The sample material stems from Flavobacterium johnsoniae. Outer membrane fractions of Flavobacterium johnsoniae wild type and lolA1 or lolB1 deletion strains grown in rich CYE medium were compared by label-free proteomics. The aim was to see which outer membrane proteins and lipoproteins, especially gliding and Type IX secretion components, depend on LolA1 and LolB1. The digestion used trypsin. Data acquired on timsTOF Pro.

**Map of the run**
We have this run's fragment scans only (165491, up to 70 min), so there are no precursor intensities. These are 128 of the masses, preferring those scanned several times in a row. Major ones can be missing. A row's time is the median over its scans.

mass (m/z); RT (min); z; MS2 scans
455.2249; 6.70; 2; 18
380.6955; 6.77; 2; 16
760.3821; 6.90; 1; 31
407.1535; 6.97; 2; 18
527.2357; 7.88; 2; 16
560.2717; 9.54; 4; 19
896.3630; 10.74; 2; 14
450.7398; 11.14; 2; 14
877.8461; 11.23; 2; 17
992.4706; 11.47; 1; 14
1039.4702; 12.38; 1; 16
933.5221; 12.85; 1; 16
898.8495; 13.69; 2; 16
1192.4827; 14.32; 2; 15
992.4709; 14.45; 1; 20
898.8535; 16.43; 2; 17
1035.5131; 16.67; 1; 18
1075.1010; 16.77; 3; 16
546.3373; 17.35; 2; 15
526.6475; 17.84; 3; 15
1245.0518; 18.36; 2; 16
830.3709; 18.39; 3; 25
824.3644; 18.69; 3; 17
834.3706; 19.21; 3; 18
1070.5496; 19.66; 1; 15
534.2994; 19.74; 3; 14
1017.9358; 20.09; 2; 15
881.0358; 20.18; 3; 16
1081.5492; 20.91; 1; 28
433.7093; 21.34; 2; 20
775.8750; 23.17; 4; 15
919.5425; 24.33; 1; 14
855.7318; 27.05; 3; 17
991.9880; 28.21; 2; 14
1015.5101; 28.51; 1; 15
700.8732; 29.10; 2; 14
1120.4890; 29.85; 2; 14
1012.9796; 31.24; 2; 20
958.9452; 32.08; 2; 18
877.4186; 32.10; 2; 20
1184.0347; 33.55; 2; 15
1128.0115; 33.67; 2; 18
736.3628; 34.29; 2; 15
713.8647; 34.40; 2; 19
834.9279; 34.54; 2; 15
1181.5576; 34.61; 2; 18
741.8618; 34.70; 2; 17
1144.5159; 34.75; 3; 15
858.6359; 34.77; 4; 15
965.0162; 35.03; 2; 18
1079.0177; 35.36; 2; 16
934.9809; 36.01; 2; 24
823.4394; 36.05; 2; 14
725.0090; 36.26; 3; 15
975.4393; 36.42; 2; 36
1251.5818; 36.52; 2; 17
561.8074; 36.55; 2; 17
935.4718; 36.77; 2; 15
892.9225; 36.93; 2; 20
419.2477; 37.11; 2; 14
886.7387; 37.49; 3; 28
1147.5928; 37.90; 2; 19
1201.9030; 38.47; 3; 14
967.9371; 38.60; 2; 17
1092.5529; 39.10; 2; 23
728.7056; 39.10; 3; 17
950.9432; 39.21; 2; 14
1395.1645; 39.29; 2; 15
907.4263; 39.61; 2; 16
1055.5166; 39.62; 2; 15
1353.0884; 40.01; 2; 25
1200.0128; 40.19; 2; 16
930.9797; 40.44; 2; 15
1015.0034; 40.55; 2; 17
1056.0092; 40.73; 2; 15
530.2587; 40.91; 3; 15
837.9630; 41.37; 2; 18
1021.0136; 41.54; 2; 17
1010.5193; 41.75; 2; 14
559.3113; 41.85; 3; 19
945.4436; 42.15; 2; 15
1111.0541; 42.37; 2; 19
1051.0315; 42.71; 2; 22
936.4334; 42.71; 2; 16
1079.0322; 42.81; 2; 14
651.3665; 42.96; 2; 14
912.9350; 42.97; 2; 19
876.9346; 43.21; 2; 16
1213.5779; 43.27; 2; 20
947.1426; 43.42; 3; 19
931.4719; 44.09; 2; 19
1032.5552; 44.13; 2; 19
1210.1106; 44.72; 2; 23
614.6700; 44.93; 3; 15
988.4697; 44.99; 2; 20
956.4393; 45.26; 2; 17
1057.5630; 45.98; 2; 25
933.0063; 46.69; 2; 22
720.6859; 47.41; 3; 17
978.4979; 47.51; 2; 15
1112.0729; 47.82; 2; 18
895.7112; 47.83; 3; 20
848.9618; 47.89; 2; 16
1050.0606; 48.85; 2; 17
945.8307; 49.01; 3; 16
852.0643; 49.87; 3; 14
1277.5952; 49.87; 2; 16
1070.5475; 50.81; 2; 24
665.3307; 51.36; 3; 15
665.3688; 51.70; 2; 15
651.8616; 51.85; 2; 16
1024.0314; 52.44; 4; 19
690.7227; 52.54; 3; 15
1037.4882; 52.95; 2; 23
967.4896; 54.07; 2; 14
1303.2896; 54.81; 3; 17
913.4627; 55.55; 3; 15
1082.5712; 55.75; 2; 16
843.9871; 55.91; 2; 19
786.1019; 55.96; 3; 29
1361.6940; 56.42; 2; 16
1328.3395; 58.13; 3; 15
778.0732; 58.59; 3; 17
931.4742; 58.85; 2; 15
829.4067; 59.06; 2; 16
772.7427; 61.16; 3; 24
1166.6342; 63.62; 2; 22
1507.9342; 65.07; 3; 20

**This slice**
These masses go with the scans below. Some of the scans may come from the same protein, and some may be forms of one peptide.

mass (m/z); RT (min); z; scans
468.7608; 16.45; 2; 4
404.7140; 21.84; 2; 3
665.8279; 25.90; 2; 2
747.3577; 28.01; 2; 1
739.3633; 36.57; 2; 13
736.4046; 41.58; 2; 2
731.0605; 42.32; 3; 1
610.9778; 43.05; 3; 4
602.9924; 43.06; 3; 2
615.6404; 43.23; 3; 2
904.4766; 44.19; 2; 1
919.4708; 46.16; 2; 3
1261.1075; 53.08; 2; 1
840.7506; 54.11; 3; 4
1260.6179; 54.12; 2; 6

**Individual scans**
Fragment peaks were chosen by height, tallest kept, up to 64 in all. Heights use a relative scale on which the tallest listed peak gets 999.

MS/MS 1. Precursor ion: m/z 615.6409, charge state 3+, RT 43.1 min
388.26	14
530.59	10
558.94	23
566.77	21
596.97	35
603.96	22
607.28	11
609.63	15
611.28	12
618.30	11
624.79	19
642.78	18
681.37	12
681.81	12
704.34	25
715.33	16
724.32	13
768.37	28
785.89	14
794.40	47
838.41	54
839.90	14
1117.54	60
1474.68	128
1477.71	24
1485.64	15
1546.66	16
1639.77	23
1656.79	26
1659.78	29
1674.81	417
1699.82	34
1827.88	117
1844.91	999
Assignments: 1474.68 (y13) | 794.40 (y14++ +I) | 1674.81 (y15 +S) | 558.94 (y15+++) | 1656.79 (y15-H2O) | 609.63 (prec-H2O+++) | 1844.91 (prec)
Best match: GISILNDQSSLGLAQYK plus a calcium ion in place of two protons (+37.947 Da), site not determined (confidence 25%)
Protein: Protease-4 (SAMN05444388_101194, A0A1M5G010), if the peptide is right

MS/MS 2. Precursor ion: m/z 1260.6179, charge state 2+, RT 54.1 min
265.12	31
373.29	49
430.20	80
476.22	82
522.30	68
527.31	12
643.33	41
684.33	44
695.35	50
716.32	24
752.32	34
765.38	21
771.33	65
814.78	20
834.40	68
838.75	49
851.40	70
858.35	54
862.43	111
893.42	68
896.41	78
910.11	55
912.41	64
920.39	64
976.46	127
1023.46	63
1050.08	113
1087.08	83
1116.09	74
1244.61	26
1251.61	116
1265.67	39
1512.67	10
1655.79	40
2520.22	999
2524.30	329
Assignments: 522.30 (y4) | 765.38 (y7 +AGD) | 862.43 (y8 +P) | 976.46 (y9 +N) | 752.32 (b6-H2O) | 851.40 (b7-H2O) | 265.12 (a2) | 1251.61 (prec-H2O++) | 2520.22 (prec)
Best match: EYYLNSVANTIYLNPAGDLDFK (confidence 60%)
Protein: Protease-4 (SAMN05444388_101194, A0A1M5G010), if the peptide is right

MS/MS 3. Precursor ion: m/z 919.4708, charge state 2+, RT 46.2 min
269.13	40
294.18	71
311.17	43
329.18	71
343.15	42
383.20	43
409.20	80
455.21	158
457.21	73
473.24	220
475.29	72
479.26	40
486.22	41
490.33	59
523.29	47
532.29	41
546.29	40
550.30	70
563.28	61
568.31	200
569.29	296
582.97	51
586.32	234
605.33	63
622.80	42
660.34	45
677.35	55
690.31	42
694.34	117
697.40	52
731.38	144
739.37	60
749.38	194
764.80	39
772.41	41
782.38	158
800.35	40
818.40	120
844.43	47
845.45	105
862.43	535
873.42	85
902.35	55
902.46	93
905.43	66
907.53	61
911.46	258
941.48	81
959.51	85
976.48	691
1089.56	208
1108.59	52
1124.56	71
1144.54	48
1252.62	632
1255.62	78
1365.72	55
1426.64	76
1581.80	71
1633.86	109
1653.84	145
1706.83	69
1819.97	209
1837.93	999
Assignments: 294.18 (y2 +FK) | 409.20 (y3 +D) | 694.34 (y6 +GDL) | 862.43 (y8 +PA) | 976.48 (y9 +N) | 1089.56 (y10 +L) | 1252.62 (y11 +Y) | 1365.72 (y12 +I) | 473.24 (b5) | 586.32 (b6 +I) | 749.38 (b7 +Y) | 844.43 (y8-H2O) | 782.38 (y14-NH3++) | 568.31 (b6-H2O) | 569.29 (b6-NH3) | 731.38 (b7-H2O) | 845.45 (b8-NH3) | 1837.93 (prec) | 311.17 (int(NTI-H2O)) | 329.18 (int(NTI))
Best match: SVANTIYLNPAGDLDFK (confidence 99%)
Protein: Protease-4 (SAMN05444388_101194, A0A1M5G010)

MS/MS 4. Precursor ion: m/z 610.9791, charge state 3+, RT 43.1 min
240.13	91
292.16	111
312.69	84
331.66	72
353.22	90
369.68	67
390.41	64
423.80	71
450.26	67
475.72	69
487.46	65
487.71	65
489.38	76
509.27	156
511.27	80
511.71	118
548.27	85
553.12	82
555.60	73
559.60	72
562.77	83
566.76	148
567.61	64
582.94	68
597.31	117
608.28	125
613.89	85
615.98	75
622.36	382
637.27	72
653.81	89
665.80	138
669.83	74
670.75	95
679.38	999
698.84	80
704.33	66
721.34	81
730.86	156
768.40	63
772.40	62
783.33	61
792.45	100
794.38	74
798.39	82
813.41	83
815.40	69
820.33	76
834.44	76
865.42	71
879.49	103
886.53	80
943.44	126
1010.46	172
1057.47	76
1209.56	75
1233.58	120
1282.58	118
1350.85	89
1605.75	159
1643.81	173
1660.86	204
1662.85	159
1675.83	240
Assignments: 509.27 (y4) | 622.36 (y5 +L) | 679.38 (y6 +G) | 792.45 (y7 +L) | 879.49 (y8 +S) | 1233.58 (y11 +D(al)QS) | 730.86 (y13++ +LN) | 1209.56 (b12) | 608.28 (y11-H2O++) | 665.80 (y12-NH3++) | 1643.81 (y15-NH3) | 240.13 (b3-H2O) | 353.22 (b4-H2O)
Best match: GISILNDQSSLGLAQYK, carrying an aluminium ion in place of three protons (+23.958 Da) at an undetermined site (confidence 40%)
Protein: Protease-4 (SAMN05444388_101194, A0A1M5G010), if the peptide is right

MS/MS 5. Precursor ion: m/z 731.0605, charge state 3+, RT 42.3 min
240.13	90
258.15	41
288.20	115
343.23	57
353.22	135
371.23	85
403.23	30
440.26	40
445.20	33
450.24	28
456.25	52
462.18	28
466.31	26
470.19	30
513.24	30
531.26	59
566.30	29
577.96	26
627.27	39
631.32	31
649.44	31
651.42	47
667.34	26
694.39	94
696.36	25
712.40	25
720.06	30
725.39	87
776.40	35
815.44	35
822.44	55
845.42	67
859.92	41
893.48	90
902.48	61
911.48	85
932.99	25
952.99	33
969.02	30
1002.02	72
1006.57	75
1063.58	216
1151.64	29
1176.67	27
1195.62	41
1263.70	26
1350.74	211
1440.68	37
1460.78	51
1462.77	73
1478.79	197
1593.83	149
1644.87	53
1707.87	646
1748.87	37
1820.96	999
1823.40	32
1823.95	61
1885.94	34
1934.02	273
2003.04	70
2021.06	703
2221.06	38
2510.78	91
Assignments: 288.20 (y2 +LR) | 403.23 (y3 +D) | 694.39 (y5 +YK) | 822.44 (y6 +Q) | 893.48 (y7 +A) | 1006.57 (y8 +L) | 1063.58 (y9 +G) | 1176.67 (y10 +L) | 1263.70 (y11 +S) | 1350.74 (y12 +S) | 1478.79 (y13 +Q) | 1593.83 (y14 +D) | 1707.87 (y15 +N) | 1820.96 (y16 +L) | 1934.02 (y17 +I) | 2021.06 (y18 +S) | 258.15 (b3 +GIS) | 371.23 (b4 +I) | 1460.78 (y13-H2O) | 845.42 (y15-H2O++) | 902.48 (y16-NH3++) | 2003.04 (y18-H2O) | 1002.02 (y18-H2O++) | 240.13 (b3-H2O) | 353.22 (b4-H2O) | 466.31 (b5-H2O) | 696.36 (b7-NH3) | 1885.94 (b18-H2O) | 725.39 (prec-NH3+++)
Best match: GISILNDQSSLGLAQYKDLR (confidence 99%)
Protein: Protease-4 (SAMN05444388_101194, A0A1M5G010)

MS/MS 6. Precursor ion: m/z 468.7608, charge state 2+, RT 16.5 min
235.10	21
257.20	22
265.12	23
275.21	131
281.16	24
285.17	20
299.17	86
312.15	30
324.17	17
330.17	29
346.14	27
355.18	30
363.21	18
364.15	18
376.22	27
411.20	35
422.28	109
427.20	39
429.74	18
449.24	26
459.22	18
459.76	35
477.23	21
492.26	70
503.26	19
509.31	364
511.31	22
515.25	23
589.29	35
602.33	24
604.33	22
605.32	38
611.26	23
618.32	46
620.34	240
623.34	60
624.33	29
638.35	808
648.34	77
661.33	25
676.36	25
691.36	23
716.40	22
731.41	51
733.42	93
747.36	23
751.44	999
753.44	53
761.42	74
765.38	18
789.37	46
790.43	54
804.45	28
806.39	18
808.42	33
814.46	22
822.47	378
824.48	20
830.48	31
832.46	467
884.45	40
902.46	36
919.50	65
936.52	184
Assignments: 275.21 (y2 +KK) | 422.28 (y3 +F) | 509.31 (y4 +S) | 638.35 (y5 +E) | 751.44 (y6 +L) | 376.22 (y6++) | 822.47 (y7 +A) | 299.17 (b3 +NAL) | 515.25 (b5 +ES) | 257.20 (y2-H2O) | 620.34 (y5-H2O) | 733.42 (y6-H2O) | 281.16 (b3-H2O) | 459.76 (prec-H2O++) | 936.52 (prec) | 312.15 (int(LES-H2O)) | 330.17 (int(LES)) | 346.14 (int(ESF-H2O)) | 364.15 (int(ESF)) | 477.23 (int(LESF))
Best match: NALESFKK (confidence 99%)
Protein: Protease-4 (SAMN05444388_101194, A0A1M5G010)

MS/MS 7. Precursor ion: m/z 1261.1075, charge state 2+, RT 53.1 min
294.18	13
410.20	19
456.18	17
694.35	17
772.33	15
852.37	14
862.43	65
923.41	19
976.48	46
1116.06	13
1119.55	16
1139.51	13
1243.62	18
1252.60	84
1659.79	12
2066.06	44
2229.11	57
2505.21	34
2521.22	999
Compared with scan 3, the neutral mass is about 683.27 Da heavier. The peaks in common include scan 3's y2, y6, y8, y9 and y11.
Assignments: 294.18 (y2 +FK) | 694.35 (y6) | 862.43 (y8 +PA) | 976.48 (y9 +N) | 1252.60 (y11 +YL) | 2066.06 (y19) | 2229.11 (y20 +Y) | 456.18 (b3 +EYY) | 1659.79 (b14) | 852.37 (b7-H2O) | 923.41 (b8-H2O) | 2521.22 (prec)
Best match: EYYLN(deam)SVANTIYLNPAGDLDFK (confidence 80%)
Protein: Protease-4 (SAMN05444388_101194, A0A1M5G010), if the peptide is right

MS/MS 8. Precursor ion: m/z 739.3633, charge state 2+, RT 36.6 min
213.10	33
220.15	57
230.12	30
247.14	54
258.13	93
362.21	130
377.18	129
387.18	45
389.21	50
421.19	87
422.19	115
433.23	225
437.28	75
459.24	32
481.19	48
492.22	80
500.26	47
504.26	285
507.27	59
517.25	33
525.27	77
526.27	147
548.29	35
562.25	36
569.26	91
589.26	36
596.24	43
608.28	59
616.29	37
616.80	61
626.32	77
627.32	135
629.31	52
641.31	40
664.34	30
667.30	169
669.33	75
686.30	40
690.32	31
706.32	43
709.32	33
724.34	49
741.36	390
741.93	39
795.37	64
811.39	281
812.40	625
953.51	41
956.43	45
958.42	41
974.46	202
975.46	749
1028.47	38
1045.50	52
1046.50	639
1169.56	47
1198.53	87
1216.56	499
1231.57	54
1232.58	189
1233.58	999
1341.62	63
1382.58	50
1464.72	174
Assignments: 362.21 (y3 +SQK) | 525.27 (y4 +Y) | 626.32 (y5 +T) | 811.39 (y7 +AN) | 974.46 (y8 +Y) | 1045.50 (y9 +A) | 1231.57 (y10 +W) | 616.29 (y10++) | 247.14 (b2 +FV) | 433.23 (b3 +W) | 504.26 (b4 +A) | 1028.47 (y9-NH3)
Best match: FVWAYANTYSQK (confidence 99%)
Protein: Protease-4 (SAMN05444388_101194, A0A1M5G010)

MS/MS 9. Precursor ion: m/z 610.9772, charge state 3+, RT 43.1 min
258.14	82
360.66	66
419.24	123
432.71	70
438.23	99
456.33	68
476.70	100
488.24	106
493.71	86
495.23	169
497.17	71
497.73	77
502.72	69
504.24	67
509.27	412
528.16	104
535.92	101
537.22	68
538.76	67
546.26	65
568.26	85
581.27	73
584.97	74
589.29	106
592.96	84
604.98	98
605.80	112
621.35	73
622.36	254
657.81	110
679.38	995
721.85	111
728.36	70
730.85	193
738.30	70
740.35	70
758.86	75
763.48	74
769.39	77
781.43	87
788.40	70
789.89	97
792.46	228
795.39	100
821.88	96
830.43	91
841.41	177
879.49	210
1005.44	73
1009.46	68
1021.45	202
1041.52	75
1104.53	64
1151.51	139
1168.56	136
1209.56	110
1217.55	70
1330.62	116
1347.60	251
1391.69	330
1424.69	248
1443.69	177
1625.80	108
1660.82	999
Compared with scan 5, the neutral mass is about 360.25 Da lighter. The peaks in common include that scan's b3. Shifted by that mass: scan 5's y15 to 1347.60 (y12 here), y18 to 1660.82 (y15 here).
Assignments: 438.23 (y3 +QYK) | 509.27 (y4 +A) | 622.36 (y5 +L) | 679.38 (y6 +G) | 792.46 (y7 +L) | 879.49 (y8 +S) | 1347.60 (y12) | 730.85 (y13++ +L) | 1660.82 (y15 +SI) | 258.14 (b3 +GIS) | 1209.56 (b12) | 1443.69 (y13-NH3) | 721.85 (y13-H2O++) | 1021.45 (b10-H2O) | 604.98 (prec-H2O+++)
Best match: GISILNDQSSLGLAQYK, carrying an aluminium ion in place of three protons (+23.958 Da) at an undetermined site (confidence 90%)
Protein: Protease-4 (SAMN05444388_101194, A0A1M5G010)

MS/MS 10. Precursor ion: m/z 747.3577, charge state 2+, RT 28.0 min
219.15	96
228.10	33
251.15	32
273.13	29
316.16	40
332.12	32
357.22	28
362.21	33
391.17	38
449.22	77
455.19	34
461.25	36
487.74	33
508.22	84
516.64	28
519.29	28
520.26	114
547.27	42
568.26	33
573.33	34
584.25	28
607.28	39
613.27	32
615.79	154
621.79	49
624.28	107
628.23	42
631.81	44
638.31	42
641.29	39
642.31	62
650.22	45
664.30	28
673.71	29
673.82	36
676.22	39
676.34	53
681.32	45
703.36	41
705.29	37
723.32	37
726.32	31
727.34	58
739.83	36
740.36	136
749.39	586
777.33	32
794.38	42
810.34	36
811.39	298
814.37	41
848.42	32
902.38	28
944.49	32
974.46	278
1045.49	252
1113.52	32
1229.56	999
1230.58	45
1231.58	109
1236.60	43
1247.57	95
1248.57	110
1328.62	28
Relative to scan 8, the neutral mass is about 15.99 Da heavier. Shared peaks include scan 8's y7, y8 and y9. Moved by the same mass, divided by the ion's charge: scan 8's b3 to 449.22, b4 to 520.26, y10 to 1247.57, y10++ to 624.28.
Assignments: 740.36 (y6) | 811.39 (y7 +A) | 974.46 (y8 +Y) | 1045.49 (y9 +A) | 1247.57 (y10 +W(ox)) | 624.28 (y10++) | 673.82 (y11++ +V) | 449.22 (b3 +FVW(ox)) | 520.26 (b4 +A) | 723.32 (y6-NH3) | 1229.56 (y10-H2O) | 1328.62 (y11-H2O) | 508.22 (int(W(ox)AYA)) | 1248.57 (y10 M+1)
Best match: FVW(ox)AYANTYSQK (confidence 90%)
Protein: Protease-4 (SAMN05444388_101194, A0A1M5G010)

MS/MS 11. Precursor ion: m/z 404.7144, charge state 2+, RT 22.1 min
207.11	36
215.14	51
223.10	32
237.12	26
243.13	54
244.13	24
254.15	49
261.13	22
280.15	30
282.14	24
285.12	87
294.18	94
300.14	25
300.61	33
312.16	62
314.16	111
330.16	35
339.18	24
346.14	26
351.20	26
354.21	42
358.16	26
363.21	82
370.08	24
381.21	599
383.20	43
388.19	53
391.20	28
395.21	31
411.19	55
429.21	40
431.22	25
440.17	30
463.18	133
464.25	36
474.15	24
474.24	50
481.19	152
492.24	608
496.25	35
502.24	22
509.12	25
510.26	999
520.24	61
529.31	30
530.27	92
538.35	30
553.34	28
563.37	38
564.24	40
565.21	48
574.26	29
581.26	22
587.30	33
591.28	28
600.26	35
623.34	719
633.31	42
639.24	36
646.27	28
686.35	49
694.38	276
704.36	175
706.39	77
Compared with scan 6, this peptide measures about 128.09 Da lighter. Shifted by that mass: scan 6's y3 to 294.18 (y2 here), y4 to 381.21 (y3 here), y5 to 510.26 (y4 here), y6 to 623.34 (y5 here), y7 to 694.38 (y6 here).
Assignments: 294.18 (y2 +FK) | 381.21 (y3 +S) | 510.26 (y4 +E) | 623.34 (y5 +L) | 694.38 (y6 +A) | 363.21 (y3-H2O) | 492.24 (y4-H2O) | 339.18 (y6-NH3++) | 411.19 (b4-NH3) | 243.13 (int(LE))
Best match: NALESFK (confidence 99%)
Protein: Protease-4 (SAMN05444388_101194, A0A1M5G010)

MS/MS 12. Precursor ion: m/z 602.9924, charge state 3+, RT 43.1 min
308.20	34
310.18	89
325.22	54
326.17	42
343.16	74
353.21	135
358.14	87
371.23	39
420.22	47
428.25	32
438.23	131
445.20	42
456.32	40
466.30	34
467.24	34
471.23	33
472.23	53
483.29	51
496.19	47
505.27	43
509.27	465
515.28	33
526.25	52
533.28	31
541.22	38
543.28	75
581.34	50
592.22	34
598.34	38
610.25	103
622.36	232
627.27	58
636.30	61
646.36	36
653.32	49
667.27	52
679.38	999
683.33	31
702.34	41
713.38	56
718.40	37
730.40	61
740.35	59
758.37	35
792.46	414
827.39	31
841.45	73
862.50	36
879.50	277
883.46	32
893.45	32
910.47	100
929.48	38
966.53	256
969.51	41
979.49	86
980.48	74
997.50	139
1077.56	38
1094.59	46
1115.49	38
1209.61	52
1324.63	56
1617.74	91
Relative to scan 9, the neutral mass is about 23.95 Da lighter. Recurring here: that scan's y3, y4, y5, y6, y7 and y8.
Assignments: 310.18 (y2 +YK) | 438.23 (y3 +Q) | 509.27 (y4 +A) | 622.36 (y5 +L) | 679.38 (y6 +G) | 792.46 (y7 +L) | 879.50 (y8 +S) | 966.53 (y9 +S) | 1094.59 (y10 +Q) | 1209.61 (y11 +D) | 371.23 (b4) | 713.38 (b7 +LND) | 841.45 (b8 +Q) | 1077.56 (y10-NH3) | 653.32 (y12-H2O++) | 353.21 (b4-H2O) | 466.30 (b5-H2O) | 581.34 (b6-NH3) | 910.47 (b9-H2O) | 997.50 (b10-H2O) | 343.16 (int(LND)) | 358.14 (int(NDQ)) | 428.25 (int(SILN))
Best match: GISILNDQSSLGLAQYK (confidence 99%)
Protein: Protease-4 (SAMN05444388_101194, A0A1M5G010)

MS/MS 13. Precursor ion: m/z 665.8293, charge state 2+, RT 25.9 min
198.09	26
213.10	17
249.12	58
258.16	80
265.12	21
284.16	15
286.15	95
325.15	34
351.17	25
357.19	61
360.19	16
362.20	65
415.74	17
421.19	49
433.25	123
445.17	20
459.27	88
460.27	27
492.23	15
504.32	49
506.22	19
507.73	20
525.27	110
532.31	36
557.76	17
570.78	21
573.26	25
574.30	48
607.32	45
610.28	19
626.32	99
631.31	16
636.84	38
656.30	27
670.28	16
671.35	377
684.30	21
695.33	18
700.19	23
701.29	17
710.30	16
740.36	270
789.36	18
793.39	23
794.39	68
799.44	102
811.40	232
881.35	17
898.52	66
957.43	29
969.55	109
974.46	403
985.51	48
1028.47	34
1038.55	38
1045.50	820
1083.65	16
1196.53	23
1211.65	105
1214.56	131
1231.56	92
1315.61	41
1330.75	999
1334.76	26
Relative to scan 8, this peptide measures about 147.07 Da lighter. Shared peaks include that scan's y3, y4, y5, y7, y8, y9 and y10. Moved by the same mass: that scan's b3 to 286.15 (b2 here), b4 to 357.19 (b3 here).
Assignments: 362.20 (y3 +SQK) | 525.27 (y4 +Y) | 626.32 (y5 +T) | 740.36 (y6 +N) | 811.40 (y7 +A) | 974.46 (y8 +Y) | 1045.50 (y9 +A) | 1231.56 (y10 +W) | 286.15 (b2 +VW) | 357.19 (b3 +A) | 793.39 (y7-H2O) | 957.43 (y8-NH3) | 1028.47 (y9-NH3) | 1214.56 (y10-NH3) | 789.36 (b7-NH3) | 258.16 (a2) | 265.12 (int(TY)) | 421.19 (int(WAY)) | 492.23 (int(WAYA))
Best match: VWAYANTYSQK (confidence 99%)
Protein: Protease-4 (SAMN05444388_101194, A0A1M5G010)

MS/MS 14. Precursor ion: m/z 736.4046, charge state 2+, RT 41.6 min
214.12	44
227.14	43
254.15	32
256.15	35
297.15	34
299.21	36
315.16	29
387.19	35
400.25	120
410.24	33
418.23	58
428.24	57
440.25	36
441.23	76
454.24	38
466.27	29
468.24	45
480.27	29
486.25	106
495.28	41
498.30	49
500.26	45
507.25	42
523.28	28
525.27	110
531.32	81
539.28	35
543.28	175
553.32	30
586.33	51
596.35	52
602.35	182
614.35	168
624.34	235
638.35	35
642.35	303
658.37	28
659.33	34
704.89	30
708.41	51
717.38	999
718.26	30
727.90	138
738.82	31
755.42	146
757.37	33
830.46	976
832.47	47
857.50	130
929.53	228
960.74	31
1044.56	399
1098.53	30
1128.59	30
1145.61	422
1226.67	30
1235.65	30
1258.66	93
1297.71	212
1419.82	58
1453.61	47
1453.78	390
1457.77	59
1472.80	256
Assignments: 418.23 (y4) | 531.32 (y5 +I) | 602.35 (y6 +A) | 717.38 (y7 +N(deam)) | 830.46 (y8 +I) | 929.53 (y9 +V) | 1044.56 (y10 +D) | 1145.61 (y11 +T) | 658.37 (y13++ +GL) | 214.12 (b3 +GVG) | 428.24 (b5 +LT) | 543.28 (b6 +D) | 642.35 (b7 +V) | 755.42 (b8 +I) | 1128.59 (y11-NH3) | 1297.71 (y13-H2O) | 410.24 (b5-H2O) | 525.27 (b6-H2O) | 624.34 (b7-H2O) | 614.35 (a7) | 727.90 (prec-NH3++)
Best match: GVGLTDVIN(deam)AIEAAK (confidence 99%)
Protein: Protease-4 (SAMN05444388_101194, A0A1M5G010)

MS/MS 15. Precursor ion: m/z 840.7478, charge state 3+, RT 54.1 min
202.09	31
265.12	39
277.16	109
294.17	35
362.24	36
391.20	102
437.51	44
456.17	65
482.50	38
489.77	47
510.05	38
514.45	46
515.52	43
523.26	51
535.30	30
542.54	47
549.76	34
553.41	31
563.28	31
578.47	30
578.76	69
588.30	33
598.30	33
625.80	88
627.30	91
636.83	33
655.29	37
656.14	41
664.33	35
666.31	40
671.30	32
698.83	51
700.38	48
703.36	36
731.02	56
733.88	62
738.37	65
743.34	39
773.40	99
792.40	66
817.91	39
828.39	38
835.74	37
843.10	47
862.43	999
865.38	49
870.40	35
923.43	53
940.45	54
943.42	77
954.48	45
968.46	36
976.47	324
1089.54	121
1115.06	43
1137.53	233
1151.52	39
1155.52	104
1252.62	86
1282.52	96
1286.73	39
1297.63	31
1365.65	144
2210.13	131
Compared with scan 3, this peptide measures about 682.29 Da heavier. The peaks in common include scan 3's y8, y9, y10 and y11. Shifted by that mass: that scan's b5 to 1155.52 (b10 here).
Assignments: 862.43 (y8) | 976.47 (y9 +N) | 1089.54 (y10 +L) | 1252.62 (y11 +Y) | 733.88 (y13++ +TI) | 940.45 (b8) | 1155.52 (b10 +NT) | 277.16 (y2-NH3) | 391.20 (y3-H2O) | 817.91 (y15-NH3++) | 2210.13 (y20-H2O) | 923.43 (b8-NH3) | 1137.53 (b10-H2O) | 265.12 (a2)
Best match: EYYLNSVANTIYLNPAGDLDFK (confidence 90%)
Protein: Protease-4 (SAMN05444388_101194, A0A1M5G010)

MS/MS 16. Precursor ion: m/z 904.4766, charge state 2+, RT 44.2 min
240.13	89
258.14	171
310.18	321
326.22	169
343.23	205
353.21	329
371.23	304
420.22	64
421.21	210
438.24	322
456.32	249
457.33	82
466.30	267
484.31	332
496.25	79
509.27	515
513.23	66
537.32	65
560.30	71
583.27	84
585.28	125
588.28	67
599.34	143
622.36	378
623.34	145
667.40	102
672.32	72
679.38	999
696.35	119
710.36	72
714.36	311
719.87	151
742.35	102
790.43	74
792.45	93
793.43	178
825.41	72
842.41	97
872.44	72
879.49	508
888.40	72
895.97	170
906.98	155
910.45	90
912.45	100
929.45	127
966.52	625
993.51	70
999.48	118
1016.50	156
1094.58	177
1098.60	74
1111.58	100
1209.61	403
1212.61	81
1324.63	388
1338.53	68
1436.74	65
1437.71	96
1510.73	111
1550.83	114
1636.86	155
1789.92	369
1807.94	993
Compared with scan 12, the neutral mass is about 0.98 Da heavier. The peaks in common include that scan's y4, y5, y6, y7, y8, y9, y10 and y11. Shifted by that mass: scan 12's b7 to 714.36.
Assignments: 310.18 (y2 +YK) | 438.24 (y3 +Q) | 509.27 (y4 +A) | 622.36 (y5 +L) | 679.38 (y6 +G) | 792.45 (y7 +L) | 879.49 (y8 +S) | 966.52 (y9 +S) | 1094.58 (y10 +Q) | 1209.61 (y11 +D) | 1324.63 (y12 +N(deam)) | 1437.71 (y13 +L) | 1550.83 (y14 +I) | 371.23 (b4) | 484.31 (b5 +L) | 599.34 (b6 +N(deam)) | 714.36 (b7 +D) | 842.41 (b8 +Q) | 929.45 (b9 +S) | 1016.50 (b10 +S) | 421.21 (y3-NH3) | 710.36 (y13-H2O++) | 240.13 (b3-H2O) | 353.21 (b4-H2O) | 466.30 (b5-H2O) | 696.35 (b7-H2O) | 825.41 (b8-NH3) | 999.48 (b10-NH3) | 1111.58 (b11-H2O) | 343.23 (a4) | 895.97 (prec-NH3++) | 1807.94 (prec)
Best match: GISILN(deam)DQSSLGLAQYK (confidence 99%)
Protein: Protease-4 (SAMN05444388_101194, A0A1M5G010)

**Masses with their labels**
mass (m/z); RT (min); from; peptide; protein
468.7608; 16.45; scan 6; NALESFKK; Protease-4 (A0A1M5G010)
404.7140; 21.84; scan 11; NALESFK; Protease-4 (A0A1M5G010)
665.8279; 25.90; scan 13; VWAYANTYSQK; Protease-4 (A0A1M5G010)
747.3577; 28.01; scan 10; FVW(ox)AYANTYSQK; Protease-4 (A0A1M5G010)
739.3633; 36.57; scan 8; FVWAYANTYSQK; Protease-4 (A0A1M5G010)
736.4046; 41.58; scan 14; GVGLTDVIN(deam)AIEAAK; Protease-4 (A0A1M5G010)
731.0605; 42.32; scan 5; GISILNDQSSLGLAQYKDLR; Protease-4 (A0A1M5G010)
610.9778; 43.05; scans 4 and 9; GISILNDQSSLGLAQYK, carrying an aluminium ion in place of three protons (+23.958 Da) at an undetermined site; Protease-4 (A0A1M5G010)
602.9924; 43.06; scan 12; GISILNDQSSLGLAQYK; Protease-4 (A0A1M5G010)
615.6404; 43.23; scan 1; GISILNDQSSLGLAQYK + a calcium ion in place of two protons (+37.947 Da) (site open) (only a guess); Protease-4 (A0A1M5G010), if the peptide is right
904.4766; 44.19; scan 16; GISILN(deam)DQSSLGLAQYK; Protease-4 (A0A1M5G010)
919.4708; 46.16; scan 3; SVANTIYLNPAGDLDFK; Protease-4 (A0A1M5G010)
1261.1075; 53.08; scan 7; EYYLN(deam)SVANTIYLNPAGDLDFK (uncertain); Protease-4 (A0A1M5G010), if the peptide is right
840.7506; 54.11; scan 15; EYYLNSVANTIYLNPAGDLDFK; Protease-4 (A0A1M5G010)
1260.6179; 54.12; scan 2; EYYLNSVANTIYLNPAGDLDFK (uncertain); Protease-4 (A0A1M5G010), if the peptide is right

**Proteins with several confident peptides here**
- Scans 3, 5, 6, 8, 9, 10, 11, 12, 13, 14, 15 and 16: 9 peptides of Protease-4 (SAMN05444388_101194, A0A1M5G010). These scans cover residues 74-88, 95-122 and 126-159 of its 585 residues. Scans 1, 2, 4 and 7 may belong here too.